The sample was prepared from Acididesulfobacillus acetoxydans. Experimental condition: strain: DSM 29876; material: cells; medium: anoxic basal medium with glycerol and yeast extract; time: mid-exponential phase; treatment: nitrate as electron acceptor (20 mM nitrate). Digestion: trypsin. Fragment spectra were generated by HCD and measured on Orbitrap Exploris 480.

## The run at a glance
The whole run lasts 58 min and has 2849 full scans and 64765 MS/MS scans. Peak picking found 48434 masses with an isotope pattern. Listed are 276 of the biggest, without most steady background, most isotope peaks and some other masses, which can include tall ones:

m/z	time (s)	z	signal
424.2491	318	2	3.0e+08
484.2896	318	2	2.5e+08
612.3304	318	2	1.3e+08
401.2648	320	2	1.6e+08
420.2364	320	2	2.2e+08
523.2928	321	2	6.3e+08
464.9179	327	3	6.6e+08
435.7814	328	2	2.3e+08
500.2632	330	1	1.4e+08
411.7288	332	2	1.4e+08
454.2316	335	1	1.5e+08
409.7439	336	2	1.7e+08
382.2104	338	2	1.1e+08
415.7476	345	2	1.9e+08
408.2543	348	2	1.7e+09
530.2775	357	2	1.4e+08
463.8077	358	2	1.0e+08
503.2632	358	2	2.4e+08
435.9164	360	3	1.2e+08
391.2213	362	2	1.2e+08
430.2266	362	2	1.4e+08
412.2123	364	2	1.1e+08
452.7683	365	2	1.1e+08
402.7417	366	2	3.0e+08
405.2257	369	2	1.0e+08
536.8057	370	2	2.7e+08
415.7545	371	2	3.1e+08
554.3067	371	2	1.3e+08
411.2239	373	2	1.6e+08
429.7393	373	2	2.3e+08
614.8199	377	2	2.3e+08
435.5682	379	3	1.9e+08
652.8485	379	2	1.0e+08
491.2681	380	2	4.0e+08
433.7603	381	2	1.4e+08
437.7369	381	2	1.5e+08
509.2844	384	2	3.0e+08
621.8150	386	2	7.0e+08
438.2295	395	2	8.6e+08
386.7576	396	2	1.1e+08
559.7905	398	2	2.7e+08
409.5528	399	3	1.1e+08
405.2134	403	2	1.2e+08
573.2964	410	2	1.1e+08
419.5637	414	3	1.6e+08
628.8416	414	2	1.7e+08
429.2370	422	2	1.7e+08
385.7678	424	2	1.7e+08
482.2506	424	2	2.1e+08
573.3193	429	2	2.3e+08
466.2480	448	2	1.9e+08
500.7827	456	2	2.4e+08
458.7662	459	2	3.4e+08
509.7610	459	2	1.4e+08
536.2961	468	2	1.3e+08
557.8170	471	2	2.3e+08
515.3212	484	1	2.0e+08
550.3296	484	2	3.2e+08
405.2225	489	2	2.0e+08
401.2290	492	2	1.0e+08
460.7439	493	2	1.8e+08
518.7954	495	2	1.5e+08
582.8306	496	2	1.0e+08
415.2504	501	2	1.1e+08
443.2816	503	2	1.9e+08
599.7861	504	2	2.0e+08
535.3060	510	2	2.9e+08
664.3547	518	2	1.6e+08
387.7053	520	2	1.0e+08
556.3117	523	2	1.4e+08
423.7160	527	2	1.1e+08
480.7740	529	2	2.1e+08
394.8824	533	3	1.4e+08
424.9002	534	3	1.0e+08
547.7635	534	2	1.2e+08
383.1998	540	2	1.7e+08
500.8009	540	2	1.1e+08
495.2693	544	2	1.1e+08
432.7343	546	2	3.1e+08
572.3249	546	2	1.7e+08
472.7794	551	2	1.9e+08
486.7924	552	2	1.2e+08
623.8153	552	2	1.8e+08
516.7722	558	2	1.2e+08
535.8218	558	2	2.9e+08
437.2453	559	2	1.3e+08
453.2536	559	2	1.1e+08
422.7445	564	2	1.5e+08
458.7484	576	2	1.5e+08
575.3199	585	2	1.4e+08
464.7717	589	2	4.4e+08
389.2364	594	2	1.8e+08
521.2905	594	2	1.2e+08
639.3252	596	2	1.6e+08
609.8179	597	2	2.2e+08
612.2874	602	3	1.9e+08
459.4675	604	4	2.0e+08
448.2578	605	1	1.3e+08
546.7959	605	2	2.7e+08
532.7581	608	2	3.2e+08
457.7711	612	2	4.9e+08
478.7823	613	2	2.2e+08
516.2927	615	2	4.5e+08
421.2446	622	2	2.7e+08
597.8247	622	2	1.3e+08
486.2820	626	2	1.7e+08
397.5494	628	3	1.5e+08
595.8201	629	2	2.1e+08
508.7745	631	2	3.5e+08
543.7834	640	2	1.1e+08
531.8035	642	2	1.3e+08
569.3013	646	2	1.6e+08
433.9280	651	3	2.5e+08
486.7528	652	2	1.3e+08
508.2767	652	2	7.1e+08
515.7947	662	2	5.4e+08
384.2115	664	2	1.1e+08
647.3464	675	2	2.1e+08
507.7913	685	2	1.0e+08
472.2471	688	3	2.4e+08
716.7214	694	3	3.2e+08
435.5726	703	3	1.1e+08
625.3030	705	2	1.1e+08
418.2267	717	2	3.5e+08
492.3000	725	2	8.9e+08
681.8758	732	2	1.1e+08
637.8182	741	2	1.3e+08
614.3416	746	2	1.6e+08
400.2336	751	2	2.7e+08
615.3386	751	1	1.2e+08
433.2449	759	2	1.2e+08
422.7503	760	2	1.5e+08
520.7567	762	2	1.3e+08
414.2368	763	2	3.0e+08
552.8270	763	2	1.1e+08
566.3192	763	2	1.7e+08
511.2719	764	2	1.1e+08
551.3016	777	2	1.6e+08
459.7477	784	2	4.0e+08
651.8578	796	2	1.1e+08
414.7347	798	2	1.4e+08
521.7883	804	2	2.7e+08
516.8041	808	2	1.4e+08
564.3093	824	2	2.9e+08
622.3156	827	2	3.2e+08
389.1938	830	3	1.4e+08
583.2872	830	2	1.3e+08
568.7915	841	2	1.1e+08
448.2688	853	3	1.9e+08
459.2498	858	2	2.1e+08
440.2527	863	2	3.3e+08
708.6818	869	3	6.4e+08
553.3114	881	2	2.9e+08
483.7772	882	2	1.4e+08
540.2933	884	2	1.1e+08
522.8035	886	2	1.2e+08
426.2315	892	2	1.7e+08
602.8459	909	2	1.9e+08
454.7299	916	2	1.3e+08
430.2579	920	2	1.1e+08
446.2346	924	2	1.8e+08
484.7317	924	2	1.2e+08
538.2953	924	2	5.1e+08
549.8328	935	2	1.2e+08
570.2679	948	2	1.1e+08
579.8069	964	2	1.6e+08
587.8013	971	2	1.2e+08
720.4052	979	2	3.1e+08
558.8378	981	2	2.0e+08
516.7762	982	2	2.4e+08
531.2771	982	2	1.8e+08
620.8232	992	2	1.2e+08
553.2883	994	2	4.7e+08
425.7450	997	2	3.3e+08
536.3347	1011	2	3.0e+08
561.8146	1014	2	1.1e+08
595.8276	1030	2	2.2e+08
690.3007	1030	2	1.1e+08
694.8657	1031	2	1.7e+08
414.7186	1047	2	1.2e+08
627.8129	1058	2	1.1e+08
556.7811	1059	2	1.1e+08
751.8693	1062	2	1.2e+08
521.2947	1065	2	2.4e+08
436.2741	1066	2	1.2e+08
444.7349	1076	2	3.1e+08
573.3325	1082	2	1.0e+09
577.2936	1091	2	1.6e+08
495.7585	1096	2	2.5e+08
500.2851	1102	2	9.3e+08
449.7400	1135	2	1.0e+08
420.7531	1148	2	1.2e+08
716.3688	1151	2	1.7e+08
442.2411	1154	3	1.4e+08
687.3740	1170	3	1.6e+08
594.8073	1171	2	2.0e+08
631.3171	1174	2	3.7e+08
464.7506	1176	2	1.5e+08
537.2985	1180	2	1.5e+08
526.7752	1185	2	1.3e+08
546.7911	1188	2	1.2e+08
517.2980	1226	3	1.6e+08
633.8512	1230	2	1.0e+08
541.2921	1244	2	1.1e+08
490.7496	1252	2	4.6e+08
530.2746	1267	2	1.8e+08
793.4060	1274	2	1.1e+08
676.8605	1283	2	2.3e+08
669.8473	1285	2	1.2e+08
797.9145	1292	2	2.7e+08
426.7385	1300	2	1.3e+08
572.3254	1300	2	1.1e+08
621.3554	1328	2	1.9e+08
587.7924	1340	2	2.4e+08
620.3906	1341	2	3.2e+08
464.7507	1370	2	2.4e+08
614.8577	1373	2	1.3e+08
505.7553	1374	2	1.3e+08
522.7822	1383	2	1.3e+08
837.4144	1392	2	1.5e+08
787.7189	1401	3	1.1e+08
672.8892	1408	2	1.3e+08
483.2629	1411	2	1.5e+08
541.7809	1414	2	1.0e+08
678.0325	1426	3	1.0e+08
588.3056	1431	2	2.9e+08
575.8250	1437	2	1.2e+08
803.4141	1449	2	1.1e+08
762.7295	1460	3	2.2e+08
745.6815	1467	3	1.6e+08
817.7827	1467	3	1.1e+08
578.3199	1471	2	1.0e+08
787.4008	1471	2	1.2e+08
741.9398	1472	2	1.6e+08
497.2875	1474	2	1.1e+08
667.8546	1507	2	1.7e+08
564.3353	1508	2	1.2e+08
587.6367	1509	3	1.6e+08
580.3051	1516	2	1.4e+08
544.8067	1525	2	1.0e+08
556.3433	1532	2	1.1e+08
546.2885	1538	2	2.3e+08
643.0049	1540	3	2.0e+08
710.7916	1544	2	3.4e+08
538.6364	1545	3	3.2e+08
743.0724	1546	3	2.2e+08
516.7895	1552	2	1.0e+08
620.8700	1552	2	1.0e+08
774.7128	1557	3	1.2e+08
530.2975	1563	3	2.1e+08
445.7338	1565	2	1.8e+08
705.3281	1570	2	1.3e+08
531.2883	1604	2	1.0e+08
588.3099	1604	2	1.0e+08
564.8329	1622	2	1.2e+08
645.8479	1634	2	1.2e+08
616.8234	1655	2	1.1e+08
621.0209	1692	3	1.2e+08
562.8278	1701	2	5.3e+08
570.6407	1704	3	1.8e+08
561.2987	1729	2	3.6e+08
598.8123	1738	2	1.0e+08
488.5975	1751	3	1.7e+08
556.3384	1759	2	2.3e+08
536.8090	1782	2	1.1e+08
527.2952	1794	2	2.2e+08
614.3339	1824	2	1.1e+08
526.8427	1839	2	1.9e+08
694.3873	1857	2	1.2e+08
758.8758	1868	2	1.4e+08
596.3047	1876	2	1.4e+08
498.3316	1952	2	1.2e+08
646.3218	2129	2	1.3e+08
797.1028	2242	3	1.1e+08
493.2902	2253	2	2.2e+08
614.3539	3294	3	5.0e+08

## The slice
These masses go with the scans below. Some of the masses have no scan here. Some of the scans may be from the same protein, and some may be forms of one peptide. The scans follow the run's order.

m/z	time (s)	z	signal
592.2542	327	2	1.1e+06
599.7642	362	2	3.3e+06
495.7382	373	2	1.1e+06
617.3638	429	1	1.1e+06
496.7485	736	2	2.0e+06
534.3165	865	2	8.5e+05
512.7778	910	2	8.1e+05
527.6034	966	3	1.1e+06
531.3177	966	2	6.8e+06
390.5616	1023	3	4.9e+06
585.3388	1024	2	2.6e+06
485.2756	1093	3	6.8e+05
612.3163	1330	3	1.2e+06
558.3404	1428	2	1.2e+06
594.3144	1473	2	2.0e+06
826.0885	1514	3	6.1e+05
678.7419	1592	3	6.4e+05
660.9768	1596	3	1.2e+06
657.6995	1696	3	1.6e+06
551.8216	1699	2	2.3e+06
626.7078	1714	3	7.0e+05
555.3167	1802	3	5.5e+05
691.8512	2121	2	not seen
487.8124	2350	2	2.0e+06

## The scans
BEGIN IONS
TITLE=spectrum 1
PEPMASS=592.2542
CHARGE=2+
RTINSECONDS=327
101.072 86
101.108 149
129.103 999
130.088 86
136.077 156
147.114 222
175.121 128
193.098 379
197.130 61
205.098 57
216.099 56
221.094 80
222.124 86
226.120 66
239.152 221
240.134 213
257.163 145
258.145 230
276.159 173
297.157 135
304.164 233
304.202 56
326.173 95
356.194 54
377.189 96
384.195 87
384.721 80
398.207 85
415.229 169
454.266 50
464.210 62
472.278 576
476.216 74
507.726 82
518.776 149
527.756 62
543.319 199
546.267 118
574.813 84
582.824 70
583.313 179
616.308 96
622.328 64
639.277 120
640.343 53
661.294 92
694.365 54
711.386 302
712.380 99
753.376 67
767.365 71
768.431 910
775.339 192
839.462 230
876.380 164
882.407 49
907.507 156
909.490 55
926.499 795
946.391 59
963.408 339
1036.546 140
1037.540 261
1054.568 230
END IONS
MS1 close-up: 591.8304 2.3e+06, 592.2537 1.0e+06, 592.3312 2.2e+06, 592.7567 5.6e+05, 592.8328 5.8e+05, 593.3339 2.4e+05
Marked peaks: y1 175.12; y2 304.16; y4 546.27; y5 661.29; y6 775.34; y7 876.38; b2 221.09; y8-NH3 946.39; a2 193.10; immonium Q 101.07; immonium Y 136.08
Proposed peptide: GYSTNDQNER
Reliability: secure
Also possible: nothing close
Source protein: Oligopeptide-binding protein AppA (DEACI_0156, A0A8S0X2W0)
Looks chimeric with: KQSAPQAPVEK [z=2] - y1 147.11; b2 257.16; y2 276.16; y4 472.28; y5 543.32; b6 640.34; b7 711.39; y7 768.43; y8 839.46; b9 907.51; y9 926.50; b10 1036.55

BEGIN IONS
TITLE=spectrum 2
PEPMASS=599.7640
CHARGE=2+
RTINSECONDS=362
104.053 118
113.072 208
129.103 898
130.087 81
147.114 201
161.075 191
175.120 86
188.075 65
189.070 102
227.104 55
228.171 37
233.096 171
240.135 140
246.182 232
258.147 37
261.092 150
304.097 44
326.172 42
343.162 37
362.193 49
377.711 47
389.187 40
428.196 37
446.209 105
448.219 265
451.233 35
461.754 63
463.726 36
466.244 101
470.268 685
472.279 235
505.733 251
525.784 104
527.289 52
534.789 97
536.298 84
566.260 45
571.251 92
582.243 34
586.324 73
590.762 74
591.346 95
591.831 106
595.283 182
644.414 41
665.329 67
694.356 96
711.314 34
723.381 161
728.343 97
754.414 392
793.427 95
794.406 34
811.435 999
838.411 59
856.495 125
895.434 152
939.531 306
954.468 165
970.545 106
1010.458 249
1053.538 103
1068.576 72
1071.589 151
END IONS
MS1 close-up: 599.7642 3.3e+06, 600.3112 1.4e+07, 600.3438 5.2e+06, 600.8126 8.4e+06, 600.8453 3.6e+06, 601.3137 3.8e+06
Marked peaks: y1 175.12; y3 466.24; y4 595.28; y5 723.38; y5++ 362.19; y6 838.41; y7 895.43; y7++ 448.22; y8 1010.46; y8++ 505.73; y9++ 571.25; b2 189.07; b3 304.10; a2 161.08; p-H2O++ 590.76; immonium M 104.05
Proposed peptide: GMDGDKEYQR
Reliability: secure
Also possible: nothing close
Source protein: Lambda repressor-like, DNA-binding domain protein (DEACI_1504, A0A8S0WYM4)
Looks chimeric with: MEKGPANPEVK [z=2] - y1 147.11; y2 246.18; b2 261.09; b3 389.19; b4 446.21; y4 472.28; y5 586.32; b7 728.34; y7 754.41; y8 811.44; y9 939.53; y10 1068.58

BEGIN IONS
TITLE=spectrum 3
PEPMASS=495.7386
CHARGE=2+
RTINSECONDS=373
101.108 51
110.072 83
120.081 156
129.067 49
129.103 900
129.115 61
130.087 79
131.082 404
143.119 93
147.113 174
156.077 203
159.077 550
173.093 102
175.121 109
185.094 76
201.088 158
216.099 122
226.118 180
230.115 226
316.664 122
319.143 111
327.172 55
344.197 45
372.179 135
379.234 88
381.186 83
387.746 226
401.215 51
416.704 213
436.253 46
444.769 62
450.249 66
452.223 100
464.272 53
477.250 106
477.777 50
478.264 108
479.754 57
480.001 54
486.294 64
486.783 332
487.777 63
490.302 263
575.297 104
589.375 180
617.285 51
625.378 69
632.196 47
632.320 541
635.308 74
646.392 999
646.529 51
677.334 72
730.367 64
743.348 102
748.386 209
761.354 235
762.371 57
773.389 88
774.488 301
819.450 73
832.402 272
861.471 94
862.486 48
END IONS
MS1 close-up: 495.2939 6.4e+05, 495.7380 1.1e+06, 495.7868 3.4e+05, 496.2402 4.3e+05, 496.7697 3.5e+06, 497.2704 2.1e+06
Marked peaks: y1 156.08; y2 319.14; y5 575.30; y6 632.32; y6++ 316.66; y7++ 381.19; y8 832.40; y8++ 416.70; y9++ 452.22; b2 159.08; b3 230.12; y7-H2O 743.35; y7-H2O++ 372.18; a2 131.08; immonium K 101.11; immonium H 110.07
Proposed peptide: SAAEGGAKYH
Reliability: secure
Also possible: nothing close
Source protein: ATP synthase epsilon chain (atpC, A0A8S0Y1N7)

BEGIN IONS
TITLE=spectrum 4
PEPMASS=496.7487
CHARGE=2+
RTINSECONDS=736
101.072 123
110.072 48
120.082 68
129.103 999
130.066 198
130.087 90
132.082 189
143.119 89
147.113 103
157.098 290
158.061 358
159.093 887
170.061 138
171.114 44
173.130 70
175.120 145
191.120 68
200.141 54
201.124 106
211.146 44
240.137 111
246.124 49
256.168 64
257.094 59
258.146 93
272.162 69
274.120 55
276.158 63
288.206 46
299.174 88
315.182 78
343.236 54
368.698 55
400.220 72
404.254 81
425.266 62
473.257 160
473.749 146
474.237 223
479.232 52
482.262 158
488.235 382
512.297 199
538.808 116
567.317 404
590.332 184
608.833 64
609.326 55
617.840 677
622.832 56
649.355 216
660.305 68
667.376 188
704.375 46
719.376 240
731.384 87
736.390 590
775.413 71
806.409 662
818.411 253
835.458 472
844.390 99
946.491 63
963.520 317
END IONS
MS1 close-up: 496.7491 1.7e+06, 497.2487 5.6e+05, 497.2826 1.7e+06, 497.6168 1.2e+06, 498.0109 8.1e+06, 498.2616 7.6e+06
Marked peaks: y1 147.11; y2 276.16; y3 404.25; y4 590.33; y5 719.38; y6 806.41; b2 274.12; y1-H2O 129.10; y1-NH3 130.09; y2-H2O 258.15; a2 246.12; p-NH3++ 488.24; immonium W 159.09
Proposed peptide: WSEWKEK
Reliability: secure
Also possible: nothing close
Source protein: Oligopeptide-binding protein AppA (DEACI_0156, A0A8S0X2W0)
Looks chimeric with: GVVTGIQVSHSHIR [z=3] - b2 157.10; y1 175.12; b3 256.17; y2 288.21; y3 425.27; y4 512.30; y5 649.36; y6 736.39; y7 835.46; y8 963.52

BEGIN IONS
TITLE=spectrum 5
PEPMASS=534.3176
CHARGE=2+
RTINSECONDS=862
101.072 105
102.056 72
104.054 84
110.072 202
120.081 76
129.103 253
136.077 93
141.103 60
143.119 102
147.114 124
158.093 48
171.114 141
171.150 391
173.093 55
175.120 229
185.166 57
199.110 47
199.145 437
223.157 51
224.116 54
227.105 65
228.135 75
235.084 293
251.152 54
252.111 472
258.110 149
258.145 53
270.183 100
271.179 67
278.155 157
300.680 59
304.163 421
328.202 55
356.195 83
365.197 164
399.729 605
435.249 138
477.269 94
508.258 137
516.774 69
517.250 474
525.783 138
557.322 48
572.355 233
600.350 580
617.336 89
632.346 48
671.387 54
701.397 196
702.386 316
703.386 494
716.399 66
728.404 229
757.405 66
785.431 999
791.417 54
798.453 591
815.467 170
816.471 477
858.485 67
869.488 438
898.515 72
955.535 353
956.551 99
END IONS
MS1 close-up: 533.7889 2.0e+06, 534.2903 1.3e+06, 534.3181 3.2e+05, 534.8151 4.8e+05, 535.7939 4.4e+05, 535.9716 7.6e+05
Marked peaks: y1 175.12; y5 572.36; y6 701.40; y7 798.45; y7++ 399.73; y8 869.49; y8++ 435.25; b2 199.15; b3 270.18; y1-NH3 158.09; y2-NH3 271.18; a2 171.15; immonium Q 101.07; immonium E 102.06
Proposed peptide: VVAPEGQVLR
Reliability: secure
Also possible: nothing close
Source protein: ATP synthase epsilon chain (atpC, A0A8S0Y1N7)

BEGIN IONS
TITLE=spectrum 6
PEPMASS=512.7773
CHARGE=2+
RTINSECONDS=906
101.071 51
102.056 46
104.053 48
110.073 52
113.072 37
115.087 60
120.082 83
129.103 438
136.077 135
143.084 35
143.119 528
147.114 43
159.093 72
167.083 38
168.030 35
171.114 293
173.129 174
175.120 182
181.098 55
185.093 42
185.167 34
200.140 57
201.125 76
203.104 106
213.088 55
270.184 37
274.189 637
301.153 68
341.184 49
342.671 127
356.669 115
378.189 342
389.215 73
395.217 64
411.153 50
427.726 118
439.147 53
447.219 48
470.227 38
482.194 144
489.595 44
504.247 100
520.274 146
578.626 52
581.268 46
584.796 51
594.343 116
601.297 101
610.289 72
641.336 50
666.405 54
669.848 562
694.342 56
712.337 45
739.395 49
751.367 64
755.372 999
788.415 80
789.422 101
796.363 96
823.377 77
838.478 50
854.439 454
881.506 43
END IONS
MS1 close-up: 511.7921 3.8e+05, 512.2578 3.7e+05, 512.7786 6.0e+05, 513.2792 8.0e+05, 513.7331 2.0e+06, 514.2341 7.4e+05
Marked peaks: none made
Proposed peptide: none found

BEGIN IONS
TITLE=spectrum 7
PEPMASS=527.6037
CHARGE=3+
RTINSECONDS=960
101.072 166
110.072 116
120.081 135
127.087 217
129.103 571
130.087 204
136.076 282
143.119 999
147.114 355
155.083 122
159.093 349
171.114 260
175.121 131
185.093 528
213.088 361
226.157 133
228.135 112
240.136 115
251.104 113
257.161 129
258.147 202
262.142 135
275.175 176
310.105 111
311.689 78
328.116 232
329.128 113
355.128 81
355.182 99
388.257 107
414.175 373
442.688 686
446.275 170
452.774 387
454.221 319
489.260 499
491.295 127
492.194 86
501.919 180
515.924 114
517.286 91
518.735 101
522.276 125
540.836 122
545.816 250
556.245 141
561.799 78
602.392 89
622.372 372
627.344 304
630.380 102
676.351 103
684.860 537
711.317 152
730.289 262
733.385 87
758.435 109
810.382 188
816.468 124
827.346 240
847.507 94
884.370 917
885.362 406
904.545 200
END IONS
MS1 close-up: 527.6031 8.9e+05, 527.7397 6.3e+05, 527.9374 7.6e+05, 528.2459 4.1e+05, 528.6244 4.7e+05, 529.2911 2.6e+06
Marked peaks: y1 147.11; y2 275.18; y3 388.26; y5 622.37; y5++ 311.69; y8 904.55; y8++ 452.77; y9++ 545.82; y10++ 627.34; y11++ 684.86; y12++ 733.39; y12+++ 489.26; b2 213.09; b3 328.12; y1-H2O 129.10; y1-NH3 130.09; y2-H2O 257.16; y2-NH3 258.15; y11-NH3++ 676.35; b3-H2O 310.11; a2 185.09; immonium Q 101.07; immonium H 110.07; immonium Y 136.08; immonium W 159.09
Proposed peptide: DPDYWGPKPHIQK
Reliability: secure
Also possible: nothing close
Source protein: Oligopeptide-binding protein AppA (DEACI_0156, A0A8S0X2W0)

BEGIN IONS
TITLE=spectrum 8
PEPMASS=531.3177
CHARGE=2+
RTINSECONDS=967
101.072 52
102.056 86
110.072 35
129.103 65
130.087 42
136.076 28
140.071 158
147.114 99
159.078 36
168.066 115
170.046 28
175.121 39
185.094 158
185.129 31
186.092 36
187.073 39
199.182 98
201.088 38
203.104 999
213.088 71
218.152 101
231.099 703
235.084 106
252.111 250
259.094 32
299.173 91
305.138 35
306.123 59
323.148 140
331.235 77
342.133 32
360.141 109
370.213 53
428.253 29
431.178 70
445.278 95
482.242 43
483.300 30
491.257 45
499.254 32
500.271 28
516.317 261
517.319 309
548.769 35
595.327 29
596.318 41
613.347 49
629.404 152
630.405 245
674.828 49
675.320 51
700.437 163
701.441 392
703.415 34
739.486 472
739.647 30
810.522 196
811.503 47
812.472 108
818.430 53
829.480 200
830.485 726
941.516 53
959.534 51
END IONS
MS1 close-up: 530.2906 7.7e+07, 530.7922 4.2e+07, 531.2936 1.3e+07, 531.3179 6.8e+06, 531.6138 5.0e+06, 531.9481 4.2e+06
Marked peaks: y1 175.12; y7 739.49; y8 810.52; b2 252.11; b3 323.15; b2-NH3 235.08; b3-H2O 305.14; b3-NH3 306.12; immonium H 110.07
Proposed peptide: NHAPLIAGLR
Reliability: probable
Also possible: nothing close
Source protein: ATP synthase epsilon chain (atpC, A0A8S0Y1N7)
Looks chimeric with: TEEAIANLAK [z=2] - y1 147.11; y2 218.15; b2 231.10; y3 331.24; b3 360.14; b4 431.18; y4 445.28; y5 516.32; y6 629.40; y7 700.44; y8 829.48

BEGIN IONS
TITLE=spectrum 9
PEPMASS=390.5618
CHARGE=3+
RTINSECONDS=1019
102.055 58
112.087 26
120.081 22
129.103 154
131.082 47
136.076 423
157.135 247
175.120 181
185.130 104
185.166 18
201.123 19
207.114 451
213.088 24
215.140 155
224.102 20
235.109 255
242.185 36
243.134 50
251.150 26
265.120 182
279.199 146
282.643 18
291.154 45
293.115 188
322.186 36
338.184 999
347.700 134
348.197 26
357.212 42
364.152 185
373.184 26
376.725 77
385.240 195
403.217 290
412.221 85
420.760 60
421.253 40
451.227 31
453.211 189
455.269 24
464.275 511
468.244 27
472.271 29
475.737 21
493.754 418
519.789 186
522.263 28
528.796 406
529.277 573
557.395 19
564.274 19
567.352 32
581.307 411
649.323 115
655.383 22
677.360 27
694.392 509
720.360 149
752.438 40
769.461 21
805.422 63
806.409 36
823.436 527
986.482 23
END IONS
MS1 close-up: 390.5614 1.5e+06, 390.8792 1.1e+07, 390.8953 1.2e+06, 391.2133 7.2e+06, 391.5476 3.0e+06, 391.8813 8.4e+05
Marked peaks: y1 175.12; y4 557.40; y4++ 279.20; y6++ 385.24; y7++ 420.76; y8++ 464.28; y9++ 528.80; b2 243.13; y6-NH3++ 376.73; y8-H2O++ 455.27; y9-H2O++ 519.79; a2 215.14; immonium E 102.06; immonium R-NH3 112.09
Proposed peptide: IESAPDLLRR
Reliability: secure
Also possible: nothing close
Source protein: Lambda repressor-like, DNA-binding domain protein (DEACI_1504, A0A8S0WYM4)
Looks chimeric with: LAYEIKDYR [z=3] - b2 185.13; y2 338.18; b3 348.20; y3 453.21; y4 581.31; y5 694.39; y6 823.44

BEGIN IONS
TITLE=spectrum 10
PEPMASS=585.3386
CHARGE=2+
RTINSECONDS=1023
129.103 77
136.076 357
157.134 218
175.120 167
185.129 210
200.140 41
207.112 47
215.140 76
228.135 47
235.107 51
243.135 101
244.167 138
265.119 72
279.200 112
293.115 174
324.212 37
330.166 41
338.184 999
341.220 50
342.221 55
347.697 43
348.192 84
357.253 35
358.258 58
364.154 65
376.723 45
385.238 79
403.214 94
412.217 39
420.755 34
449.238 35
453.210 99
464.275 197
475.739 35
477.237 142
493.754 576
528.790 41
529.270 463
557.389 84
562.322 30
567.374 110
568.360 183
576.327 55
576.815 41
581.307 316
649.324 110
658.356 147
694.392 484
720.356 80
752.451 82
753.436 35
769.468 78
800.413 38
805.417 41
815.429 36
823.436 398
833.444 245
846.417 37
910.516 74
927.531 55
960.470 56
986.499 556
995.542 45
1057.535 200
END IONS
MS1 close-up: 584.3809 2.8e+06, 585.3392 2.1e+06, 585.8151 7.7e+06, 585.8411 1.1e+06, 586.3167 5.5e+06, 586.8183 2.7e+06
Same neutral mass as scan 9, in a different charge state and at about the same time. Shared peaks include that scan's b2, y1, y4, y6++, y7++, y8++ and y9++.
Marked peaks: y1 175.12; y4 557.39; y6 769.47; y6++ 385.24; y7++ 420.76; y8 927.53; y8++ 464.28; y9++ 528.79; b2 243.14; b3 330.17; b9 995.54; y6-NH3 752.45; y6-NH3++ 376.72; y8-NH3 910.52; a2 215.14; p-H2O++ 576.33; p-NH3++ 576.82
Proposed peptide: IESAPDLLRR
Reliability: probable
Also possible: nothing close
Source protein: Lambda repressor-like, DNA-binding domain protein (DEACI_1504, A0A8S0WYM4)
Looks chimeric with: LAYEIKDYR [z=2] - b2 185.13; y2 338.18; b3 348.19; y3 453.21; b4 477.24; y4 581.31; y5 694.39; y6 823.44; b7 833.44; y7 986.50; y8 1057.54

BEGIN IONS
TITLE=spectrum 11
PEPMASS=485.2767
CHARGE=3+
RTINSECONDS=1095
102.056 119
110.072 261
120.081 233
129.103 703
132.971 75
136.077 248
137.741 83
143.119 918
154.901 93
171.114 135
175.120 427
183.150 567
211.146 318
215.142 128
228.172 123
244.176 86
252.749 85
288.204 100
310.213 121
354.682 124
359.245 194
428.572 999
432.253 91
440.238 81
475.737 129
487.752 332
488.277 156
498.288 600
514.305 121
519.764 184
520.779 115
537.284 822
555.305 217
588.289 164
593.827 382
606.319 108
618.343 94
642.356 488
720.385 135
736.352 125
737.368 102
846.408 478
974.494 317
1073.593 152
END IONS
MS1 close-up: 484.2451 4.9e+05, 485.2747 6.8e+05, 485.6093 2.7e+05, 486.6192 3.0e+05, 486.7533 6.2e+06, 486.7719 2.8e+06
Marked peaks: y1 175.12; y2 288.20; y3 359.25; y4 488.28; y7 846.41; y8 974.49; y8++ 487.75; y9++ 537.28; y10++ 593.83; y11++ 642.36; y11+++ 428.57; b2 171.11; a2 143.12; int LP-CO 183.15; int LP 211.15; int VK 228.17; int PIV 310.21; immonium E 102.06
Proposed peptide: GLPIVKDNEEALR
Reliability: secure
Also possible: nothing close
Source protein: Carbamoyltransferase (DEACI_1593, A0A8S0W3G1)

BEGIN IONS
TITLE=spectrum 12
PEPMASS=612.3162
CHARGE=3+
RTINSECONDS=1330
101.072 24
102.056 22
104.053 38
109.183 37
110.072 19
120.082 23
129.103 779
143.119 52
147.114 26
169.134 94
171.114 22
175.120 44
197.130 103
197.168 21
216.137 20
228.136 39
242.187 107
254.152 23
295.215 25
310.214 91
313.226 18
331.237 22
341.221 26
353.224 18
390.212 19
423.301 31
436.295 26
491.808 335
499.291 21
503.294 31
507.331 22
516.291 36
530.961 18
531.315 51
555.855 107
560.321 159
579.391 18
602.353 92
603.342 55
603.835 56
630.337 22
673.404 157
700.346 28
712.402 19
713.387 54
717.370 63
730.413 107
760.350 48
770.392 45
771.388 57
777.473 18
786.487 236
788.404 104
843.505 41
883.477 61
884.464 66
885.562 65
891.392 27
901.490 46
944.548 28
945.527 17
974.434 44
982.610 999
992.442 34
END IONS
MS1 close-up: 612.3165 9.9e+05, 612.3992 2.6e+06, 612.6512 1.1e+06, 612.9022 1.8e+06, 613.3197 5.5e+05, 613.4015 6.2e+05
Marked peaks: y1 147.11; y3 331.24; y5 531.32; y6 602.35; y7 730.41; y8 843.51; y9 944.55; b2 216.14; b7 760.35; b8 891.39; b9 992.44; y1-H2O 129.10; y3-H2O 313.23; y7-H2O 712.40; y7-NH3 713.39; b9-H2O 974.43; immonium Q 101.07; immonium E 102.06; immonium M 104.05
Proposed peptide: SKQSEAEMTLQAAELAK
Reliability: probable
Also possible: nothing close
Source protein: Lambda repressor-like, DNA-binding domain protein (DEACI_1504, A0A8S0WYM4)
Looks chimeric with: IKPVLLGLSQR [z=2] - y1 175.12; b2 242.19; y3 390.21; y4 503.29; y5 560.32; y6 673.40; y7 786.49; y8 885.56; y9 982.61

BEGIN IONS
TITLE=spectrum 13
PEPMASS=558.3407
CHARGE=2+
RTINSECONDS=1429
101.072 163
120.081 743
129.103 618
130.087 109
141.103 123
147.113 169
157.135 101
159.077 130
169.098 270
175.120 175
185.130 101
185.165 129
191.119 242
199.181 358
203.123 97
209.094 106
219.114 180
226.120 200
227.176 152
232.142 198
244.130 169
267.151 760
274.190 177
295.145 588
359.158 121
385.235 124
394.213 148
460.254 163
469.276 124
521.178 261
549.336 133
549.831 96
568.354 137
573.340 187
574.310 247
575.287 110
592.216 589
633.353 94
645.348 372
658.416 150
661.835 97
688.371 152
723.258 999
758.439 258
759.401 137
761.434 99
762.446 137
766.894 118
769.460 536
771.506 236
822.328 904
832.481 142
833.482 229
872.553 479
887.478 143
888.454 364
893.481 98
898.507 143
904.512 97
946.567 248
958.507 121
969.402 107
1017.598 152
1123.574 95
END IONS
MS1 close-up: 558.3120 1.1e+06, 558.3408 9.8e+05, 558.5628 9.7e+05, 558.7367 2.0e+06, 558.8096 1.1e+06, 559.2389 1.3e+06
Marked peaks: y1 147.11; y6 658.42; y7 771.51; y8 872.55; b2 244.13; y1-H2O 129.10; y1-NH3 130.09; b2-H2O 226.12; p-H2O++ 549.34; p-NH3++ 549.83
Proposed peptide: DKTLEVLGLK
Reliability: probable
Also possible: nothing close
Source protein: Lambda repressor-like, DNA-binding domain protein (DEACI_1504, A0A8S0WYM4)
Looks chimeric with: SAAEIAGWGVR [z=2] - b2 159.08; y1 175.12; y2 274.19; b4 359.16; y5 574.31; y6 645.35; y7 758.44; y8 887.48

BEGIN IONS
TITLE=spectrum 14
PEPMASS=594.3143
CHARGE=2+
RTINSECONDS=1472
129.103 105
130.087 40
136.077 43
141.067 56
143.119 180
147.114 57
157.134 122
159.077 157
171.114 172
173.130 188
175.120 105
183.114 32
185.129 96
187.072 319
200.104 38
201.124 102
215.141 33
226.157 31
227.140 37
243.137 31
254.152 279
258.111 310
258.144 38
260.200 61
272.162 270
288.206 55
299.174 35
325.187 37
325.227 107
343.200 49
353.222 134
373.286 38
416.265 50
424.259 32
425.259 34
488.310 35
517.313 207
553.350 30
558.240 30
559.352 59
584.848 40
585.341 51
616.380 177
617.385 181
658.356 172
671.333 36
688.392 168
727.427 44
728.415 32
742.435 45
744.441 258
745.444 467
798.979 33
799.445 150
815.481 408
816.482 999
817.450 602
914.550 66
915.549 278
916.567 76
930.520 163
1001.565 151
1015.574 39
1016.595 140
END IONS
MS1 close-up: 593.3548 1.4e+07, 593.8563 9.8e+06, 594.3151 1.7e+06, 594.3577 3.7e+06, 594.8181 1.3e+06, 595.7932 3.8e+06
Marked peaks: y1 147.11; y2 260.20; y3 373.29; y4 488.31; y5 559.35; y6 688.39; y8 930.52; y9 1001.57; b2 187.07; b3 258.11; y1-H2O 129.10; y1-NH3 130.09; a2 159.08
Proposed peptide: GEALEEADLLK
Reliability: secure
Also possible: nothing close
Source protein: Lambda repressor-like, DNA-binding domain protein (DEACI_1504, A0A8S0WYM4)
Looks chimeric with: GLTVAQVTQLR [z=2] - b2 171.11; y1 175.12; b3 272.16; y2 288.21; y3 416.27; y4 517.31; y5 616.38; y6 744.44; y7 815.48; y8 914.55

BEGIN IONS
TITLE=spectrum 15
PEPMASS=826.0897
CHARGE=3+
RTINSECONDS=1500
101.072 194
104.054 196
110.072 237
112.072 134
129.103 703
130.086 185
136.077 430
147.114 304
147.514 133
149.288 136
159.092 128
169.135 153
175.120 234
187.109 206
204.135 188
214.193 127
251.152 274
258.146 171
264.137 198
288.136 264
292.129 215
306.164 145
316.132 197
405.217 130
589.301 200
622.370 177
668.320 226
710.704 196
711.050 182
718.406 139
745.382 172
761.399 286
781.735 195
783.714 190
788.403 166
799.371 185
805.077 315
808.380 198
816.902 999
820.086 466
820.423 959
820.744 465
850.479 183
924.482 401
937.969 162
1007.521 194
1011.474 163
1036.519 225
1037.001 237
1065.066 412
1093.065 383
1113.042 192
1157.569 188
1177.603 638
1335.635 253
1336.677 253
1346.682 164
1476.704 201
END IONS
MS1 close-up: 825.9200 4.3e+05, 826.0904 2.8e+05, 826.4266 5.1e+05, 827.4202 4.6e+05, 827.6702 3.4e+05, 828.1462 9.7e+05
Marked peaks: y1 147.11; y5 622.37; y17++ 1036.52; y18++ 1093.07; b2 292.13; b3 405.22; b8 1011.47; y1-H2O 129.10; y1-NH3 130.09; y2-NH3 258.15; a1 101.07; a2 264.14; p-H2O+++ 820.09; p-NH3+++ 820.42; immonium H 110.07; immonium Y 136.08; immonium W 159.09
Proposed peptide: QYLSFTRDPDYWGPKPHIQK
Reliability: probable
Also possible: nothing close
Source protein: Oligopeptide-binding protein AppA (DEACI_0156, A0A8S0X2W0)

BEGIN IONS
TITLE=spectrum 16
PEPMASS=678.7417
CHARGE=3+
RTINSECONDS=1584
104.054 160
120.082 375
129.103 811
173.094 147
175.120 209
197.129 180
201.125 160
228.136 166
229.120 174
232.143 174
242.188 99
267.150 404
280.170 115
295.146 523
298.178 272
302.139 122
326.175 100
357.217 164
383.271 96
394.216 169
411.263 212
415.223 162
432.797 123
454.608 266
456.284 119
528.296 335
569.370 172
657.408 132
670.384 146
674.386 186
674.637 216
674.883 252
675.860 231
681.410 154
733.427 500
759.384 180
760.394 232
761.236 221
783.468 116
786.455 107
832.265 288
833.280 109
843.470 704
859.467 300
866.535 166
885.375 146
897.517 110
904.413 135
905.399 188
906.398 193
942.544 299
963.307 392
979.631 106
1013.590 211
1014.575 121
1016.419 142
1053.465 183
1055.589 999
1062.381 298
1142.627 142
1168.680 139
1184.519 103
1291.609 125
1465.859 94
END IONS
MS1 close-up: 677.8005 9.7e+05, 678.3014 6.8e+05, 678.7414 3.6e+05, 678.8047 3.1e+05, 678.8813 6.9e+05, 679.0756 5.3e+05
Marked peaks: y1 175.12; y6 760.39; y7 859.47; y9 1055.59; y9++ 528.30; y10 1168.68; y13 1465.86; y13++ 733.43; b2 242.19; b3 357.22; b5 569.37; b8 866.54; b9 979.63; y3-NH3 415.22; int VPT-H2O 280.17; int VPT 298.18; int IVPT 411.26; int KDIV 456.28
Proposed peptide: IKDIVPTVLPVVEAQEKR
Reliability: probable
Also possible: nothing close
Source protein: Lambda repressor-like, DNA-binding domain protein (DEACI_1504, A0A8S0WYM4)
Looks chimeric with: ITEAVGEALQLGR [z=2] - y2 232.14; y6 657.41; y7 786.46; y8 843.47; y9 942.54; y11 1142.63

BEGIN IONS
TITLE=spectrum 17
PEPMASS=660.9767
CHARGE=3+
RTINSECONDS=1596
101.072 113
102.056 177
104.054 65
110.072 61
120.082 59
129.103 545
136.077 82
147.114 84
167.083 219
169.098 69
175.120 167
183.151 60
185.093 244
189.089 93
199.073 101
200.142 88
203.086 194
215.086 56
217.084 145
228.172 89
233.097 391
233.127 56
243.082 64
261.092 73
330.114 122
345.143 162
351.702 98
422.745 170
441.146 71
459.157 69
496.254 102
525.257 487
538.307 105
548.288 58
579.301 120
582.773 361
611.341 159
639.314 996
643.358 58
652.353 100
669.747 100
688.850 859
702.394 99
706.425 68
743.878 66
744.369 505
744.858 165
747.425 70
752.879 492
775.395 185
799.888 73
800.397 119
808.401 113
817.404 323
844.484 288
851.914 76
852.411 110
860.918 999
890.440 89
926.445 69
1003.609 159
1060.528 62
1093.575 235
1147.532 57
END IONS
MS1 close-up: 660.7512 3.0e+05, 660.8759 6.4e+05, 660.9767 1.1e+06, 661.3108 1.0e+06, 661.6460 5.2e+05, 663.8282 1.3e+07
Marked peaks: y1 175.12; y5 702.39; y5++ 351.70; y8++ 525.26; y9++ 582.77; y10++ 639.31; y11++ 688.85; y12++ 752.88; y13++ 817.40; y14++ 860.92; y15++ 926.45; b2 261.09; y6-NH3 800.40; y12-H2O++ 743.88; y12-NH3++ 744.37; y13-H2O++ 808.40; y14-H2O++ 851.91; y14-NH3++ 852.41; b2-H2O 243.08; b3-H2O 330.11; b4-H2O 459.16; a1 102.06; a2 233.10; int SE-CO 189.09; int SE-H2O 199.07; int SE 217.08; int SEQ 345.14; immonium Q 101.07; immonium M 104.05
Proposed peptide: EMSEQVLDTMDLERER
Reliability: secure
Also possible: nothing close
Source protein: Elongation factor 4 (lepA, A0A8S0XA00)

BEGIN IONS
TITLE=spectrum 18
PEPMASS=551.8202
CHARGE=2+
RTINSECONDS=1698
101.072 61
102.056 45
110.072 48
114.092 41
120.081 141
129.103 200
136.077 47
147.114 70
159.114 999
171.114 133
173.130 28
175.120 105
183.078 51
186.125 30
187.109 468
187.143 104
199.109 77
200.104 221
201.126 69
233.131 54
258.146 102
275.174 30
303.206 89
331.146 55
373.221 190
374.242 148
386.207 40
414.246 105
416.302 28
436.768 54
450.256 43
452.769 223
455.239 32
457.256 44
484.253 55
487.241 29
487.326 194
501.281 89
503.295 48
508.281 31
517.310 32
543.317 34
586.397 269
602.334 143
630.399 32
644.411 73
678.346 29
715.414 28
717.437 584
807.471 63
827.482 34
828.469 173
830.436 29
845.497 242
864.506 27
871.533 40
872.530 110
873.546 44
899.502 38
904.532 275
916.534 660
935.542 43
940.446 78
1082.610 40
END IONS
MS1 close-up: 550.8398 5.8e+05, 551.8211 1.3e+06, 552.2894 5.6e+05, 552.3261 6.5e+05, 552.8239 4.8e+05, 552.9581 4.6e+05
Marked peaks: y1 147.11; y3 303.21; y4 374.24; y5 487.33; y6 586.40; y7 717.44; y8 845.50; y9 916.53; b2 187.11; b3 258.15; b4 386.21; y1-H2O 129.10; y8-NH3 828.47; y9-NH3 899.50; y9-NH3++ 450.26; a2 159.11; int VA 171.11; int AQ 200.10; int AQM 331.15; immonium Q 101.07
Proposed peptide: SVAQMVLAGVK
Reliability: secure
Also possible: nothing close
Source protein: Carbamoyltransferase (DEACI_1593, A0A8S0W3G1)
Looks chimeric with: GKYTVEFDLTQPTR [z=3] - y1 175.12; b2 186.13; y3 373.22; y4 501.28; y5 602.33; b6 678.35; y6 715.41; b8 940.45

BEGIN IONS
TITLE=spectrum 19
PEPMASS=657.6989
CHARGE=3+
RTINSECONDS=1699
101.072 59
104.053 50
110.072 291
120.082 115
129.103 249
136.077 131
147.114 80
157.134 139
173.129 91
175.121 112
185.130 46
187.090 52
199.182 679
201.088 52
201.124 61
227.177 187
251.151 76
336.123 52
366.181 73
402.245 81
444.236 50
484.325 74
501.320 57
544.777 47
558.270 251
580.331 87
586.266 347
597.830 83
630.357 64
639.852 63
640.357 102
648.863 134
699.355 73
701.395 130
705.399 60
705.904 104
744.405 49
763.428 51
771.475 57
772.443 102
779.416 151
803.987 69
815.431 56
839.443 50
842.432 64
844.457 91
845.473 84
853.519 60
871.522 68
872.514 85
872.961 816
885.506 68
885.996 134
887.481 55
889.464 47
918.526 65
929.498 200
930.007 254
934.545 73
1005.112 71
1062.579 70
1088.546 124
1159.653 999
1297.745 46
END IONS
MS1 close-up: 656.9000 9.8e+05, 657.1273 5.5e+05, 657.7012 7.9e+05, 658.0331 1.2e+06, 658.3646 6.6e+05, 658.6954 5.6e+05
Marked peaks: y1 175.12; y4 484.33; y7 771.48; y8 934.55; y9 1062.58; y10 1159.65; y10++ 580.33; y11++ 648.86; y12++ 705.40; y14++ 844.46; y15++ 872.96; y16++ 929.50; b2 227.18; y11-H2O++ 639.85; y11-NH3++ 640.36; a2 199.18; int VT-CO 173.13; int VT 201.12; int LH 251.15; int GYD 336.12; int DLH 366.18; immonium Q 101.07; immonium H 110.07; immonium Y 136.08; y16++ iso1 930.01
Proposed peptide: IIGYDLHPQYSVTPLVR
Reliability: secure
Also possible: nothing close
Source protein: Carbamoyltransferase (DEACI_1593, A0A8S0W3G1)

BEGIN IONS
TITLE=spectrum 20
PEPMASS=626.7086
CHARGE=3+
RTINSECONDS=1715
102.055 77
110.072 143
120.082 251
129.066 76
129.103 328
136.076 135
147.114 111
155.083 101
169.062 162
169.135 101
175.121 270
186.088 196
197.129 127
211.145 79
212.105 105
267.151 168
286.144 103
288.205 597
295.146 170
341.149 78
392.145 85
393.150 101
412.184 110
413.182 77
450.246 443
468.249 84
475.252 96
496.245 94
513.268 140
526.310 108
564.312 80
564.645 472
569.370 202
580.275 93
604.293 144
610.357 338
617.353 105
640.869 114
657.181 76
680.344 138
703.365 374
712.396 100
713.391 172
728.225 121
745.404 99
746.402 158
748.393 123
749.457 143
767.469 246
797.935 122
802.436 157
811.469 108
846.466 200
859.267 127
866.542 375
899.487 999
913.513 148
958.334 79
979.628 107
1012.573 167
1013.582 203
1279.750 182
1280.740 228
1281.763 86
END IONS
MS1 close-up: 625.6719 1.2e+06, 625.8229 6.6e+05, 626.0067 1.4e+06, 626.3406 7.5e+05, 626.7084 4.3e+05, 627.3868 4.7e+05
Compared with scan 16, this peptide measures about 156.10 Da lighter. Recurring here: scan 16's b5, b8 and b9. Shifted by that mass, divided by the ion's charge: that scan's y6 to 604.29 (y5 here), y7 to 703.37 (y6 here), y9 to 899.49 (y8 here), y9++ to 450.25 (y8++ here), y10 to 1012.57 (y9 here).
Marked peaks: y1 147.11; y4 475.25; y5 604.29; y6 703.37; y7 802.44; y8 899.49; y8++ 450.25; y9 1012.57; b5 569.37; b7 767.47; b8 866.54; b9 979.63; y1-H2O 129.10; b7-H2O 749.46; immonium E 102.06; y9 iso1 1013.58
Proposed peptide: IKDIVPTVLPVVEAQEK
Reliability: secure
Also possible: nothing close
Source protein: Lambda repressor-like, DNA-binding domain protein (DEACI_1504, A0A8S0WYM4)

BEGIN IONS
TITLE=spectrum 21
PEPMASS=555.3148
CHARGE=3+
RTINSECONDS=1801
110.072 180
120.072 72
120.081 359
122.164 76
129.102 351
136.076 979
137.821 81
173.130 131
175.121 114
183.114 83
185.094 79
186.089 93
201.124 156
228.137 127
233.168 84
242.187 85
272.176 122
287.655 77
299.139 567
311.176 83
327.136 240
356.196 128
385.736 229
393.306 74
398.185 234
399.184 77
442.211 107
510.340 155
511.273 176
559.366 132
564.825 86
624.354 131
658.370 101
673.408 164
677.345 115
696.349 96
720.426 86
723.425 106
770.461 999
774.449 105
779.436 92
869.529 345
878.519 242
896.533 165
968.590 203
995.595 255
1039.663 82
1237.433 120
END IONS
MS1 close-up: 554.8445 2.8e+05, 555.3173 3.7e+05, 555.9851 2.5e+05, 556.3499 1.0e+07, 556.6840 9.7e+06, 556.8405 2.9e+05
Marked peaks: y4 510.34; y5 673.41; y6 770.46; y6++ 385.74; y7 869.53; y8 968.59; b2 327.14; b6 696.35; y1-H2O 129.10; y2-H2O 242.19; a2 299.14; int NA 186.09; int LN 228.14; int NAAV 356.20; int PYH 398.19; int PYHI 511.27; int PYHIL 624.35; immonium H 110.07; immonium Y 136.08
Proposed peptide: YYLNAAVVPYHILK
Reliability: probable
Also possible: nothing close
Source protein: Oligopeptide-binding protein AppA (DEACI_0156, A0A8S0X2W0)

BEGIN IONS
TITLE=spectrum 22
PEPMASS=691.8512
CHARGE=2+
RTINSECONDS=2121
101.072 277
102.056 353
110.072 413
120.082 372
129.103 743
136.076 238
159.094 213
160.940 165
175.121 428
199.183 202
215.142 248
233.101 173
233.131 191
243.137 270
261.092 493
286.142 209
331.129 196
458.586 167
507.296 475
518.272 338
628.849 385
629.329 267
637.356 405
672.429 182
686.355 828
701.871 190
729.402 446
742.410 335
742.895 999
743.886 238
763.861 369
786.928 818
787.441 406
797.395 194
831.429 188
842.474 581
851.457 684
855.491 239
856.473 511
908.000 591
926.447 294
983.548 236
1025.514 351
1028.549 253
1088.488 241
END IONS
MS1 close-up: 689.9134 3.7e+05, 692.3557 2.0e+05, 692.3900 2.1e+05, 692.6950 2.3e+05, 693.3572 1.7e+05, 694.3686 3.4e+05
Marked peaks: none made
Proposed peptide: no peptide assigned
Some peaks fit a peptide that may have been co-isolated: ADVIQILLPDER [z=2] - y1 175.12; b3 286.14; y5 629.33; y6 742.41; y7 855.49; y8 983.55

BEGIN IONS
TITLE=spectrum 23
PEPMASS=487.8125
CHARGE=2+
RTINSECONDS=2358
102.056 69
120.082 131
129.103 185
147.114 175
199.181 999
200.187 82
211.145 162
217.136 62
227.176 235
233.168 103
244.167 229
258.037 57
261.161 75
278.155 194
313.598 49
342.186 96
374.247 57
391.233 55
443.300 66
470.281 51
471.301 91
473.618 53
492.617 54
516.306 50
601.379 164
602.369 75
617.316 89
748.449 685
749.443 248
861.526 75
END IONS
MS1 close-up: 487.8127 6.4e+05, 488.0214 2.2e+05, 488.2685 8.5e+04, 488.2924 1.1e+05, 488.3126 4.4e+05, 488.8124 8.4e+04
Marked peaks: y1 147.11; y2 278.16; y3 391.23; y5 601.38; y6 748.45; y7 861.53; b2 227.18; b3 374.25; y1-H2O 129.10; y4-H2O 470.28; a2 199.18; int LP 211.15; int IF-CO 233.17; int IF 261.16; int PLM 342.19; int IFLP 471.30; immonium F 120.08
Proposed peptide: LIFLPLMK
Reliability: secure
Also possible: nothing close
Source protein: Lambda repressor-like, DNA-binding domain protein (DEACI_1504, A0A8S0WYM4)

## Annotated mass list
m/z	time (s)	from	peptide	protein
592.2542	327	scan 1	GYSTNDQNER	Oligopeptide-binding protein AppA (A0A8S0X2W0)
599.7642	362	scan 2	GMDGDKEYQR	Lambda repressor-like, DNA-binding domain protein (A0A8S0WYM4)
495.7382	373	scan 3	SAAEGGAKYH	atpC
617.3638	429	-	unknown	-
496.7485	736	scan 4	WSEWKEK	Oligopeptide-binding protein AppA (A0A8S0X2W0)
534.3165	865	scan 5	VVAPEGQVLR	atpC
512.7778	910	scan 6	unknown	-
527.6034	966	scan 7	DPDYWGPKPHIQK	Oligopeptide-binding protein AppA (A0A8S0X2W0)
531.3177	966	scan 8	NHAPLIAGLR	atpC
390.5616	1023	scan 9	IESAPDLLRR	Lambda repressor-like, DNA-binding domain protein (A0A8S0WYM4)
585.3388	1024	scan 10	IESAPDLLRR	Lambda repressor-like, DNA-binding domain protein (A0A8S0WYM4)
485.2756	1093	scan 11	GLPIVKDNEEALR	Carbamoyltransferase (A0A8S0W3G1)
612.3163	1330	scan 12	SKQSEAEMTLQAAELAK	Lambda repressor-like, DNA-binding domain protein (A0A8S0WYM4)
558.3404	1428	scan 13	DKTLEVLGLK	Lambda repressor-like, DNA-binding domain protein (A0A8S0WYM4)
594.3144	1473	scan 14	GEALEEADLLK	Lambda repressor-like, DNA-binding domain protein (A0A8S0WYM4)
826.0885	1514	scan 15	QYLSFTRDPDYWGPKPHIQK	Oligopeptide-binding protein AppA (A0A8S0X2W0)
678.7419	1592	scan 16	IKDIVPTVLPVVEAQEKR	Lambda repressor-like, DNA-binding domain protein (A0A8S0WYM4)
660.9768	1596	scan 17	EMSEQVLDTMDLERER	lepA
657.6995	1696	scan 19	IIGYDLHPQYSVTPLVR	Carbamoyltransferase (A0A8S0W3G1)
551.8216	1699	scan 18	SVAQMVLAGVK	Carbamoyltransferase (A0A8S0W3G1)
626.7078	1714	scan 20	IKDIVPTVLPVVEAQEK	Lambda repressor-like, DNA-binding domain protein (A0A8S0WYM4)
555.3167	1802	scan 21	YYLNAAVVPYHILK	Oligopeptide-binding protein AppA (A0A8S0X2W0)
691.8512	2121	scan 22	unknown	-
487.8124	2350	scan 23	LIFLPLMK	Lambda repressor-like, DNA-binding domain protein (A0A8S0WYM4)

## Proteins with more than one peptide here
- Scans 1, 4, 7, 15 and 21: 5 peptides of Oligopeptide-binding protein AppA (DEACI_0156, A0A8S0X2W0). These scans cover residues 178-191, 218-244 and 492-501 of its 562 residues.
- Scans 2, 9, 10, 12, 13, 14, 16, 20 and 23: 8 peptides of Lambda repressor-like, DNA-binding domain protein (DEACI_1504, A0A8S0WYM4). These scans cover residues 25-34, 38-55, 109-118, 132-141 and 149-184 of its 297 residues.
- Scans 3, 5 and 8: 3 peptides of ATP synthase epsilon chain (atpC, A0A8S0Y1N7). These scans cover residues 9-18, 38-47 and 129-138 of its 138 residues.
- Scans 11, 18 and 19: 3 peptides of Carbamoyltransferase (DEACI_1593, A0A8S0W3G1). These scans cover residues 338-350, 460-476 and 766-776 of its 844 residues.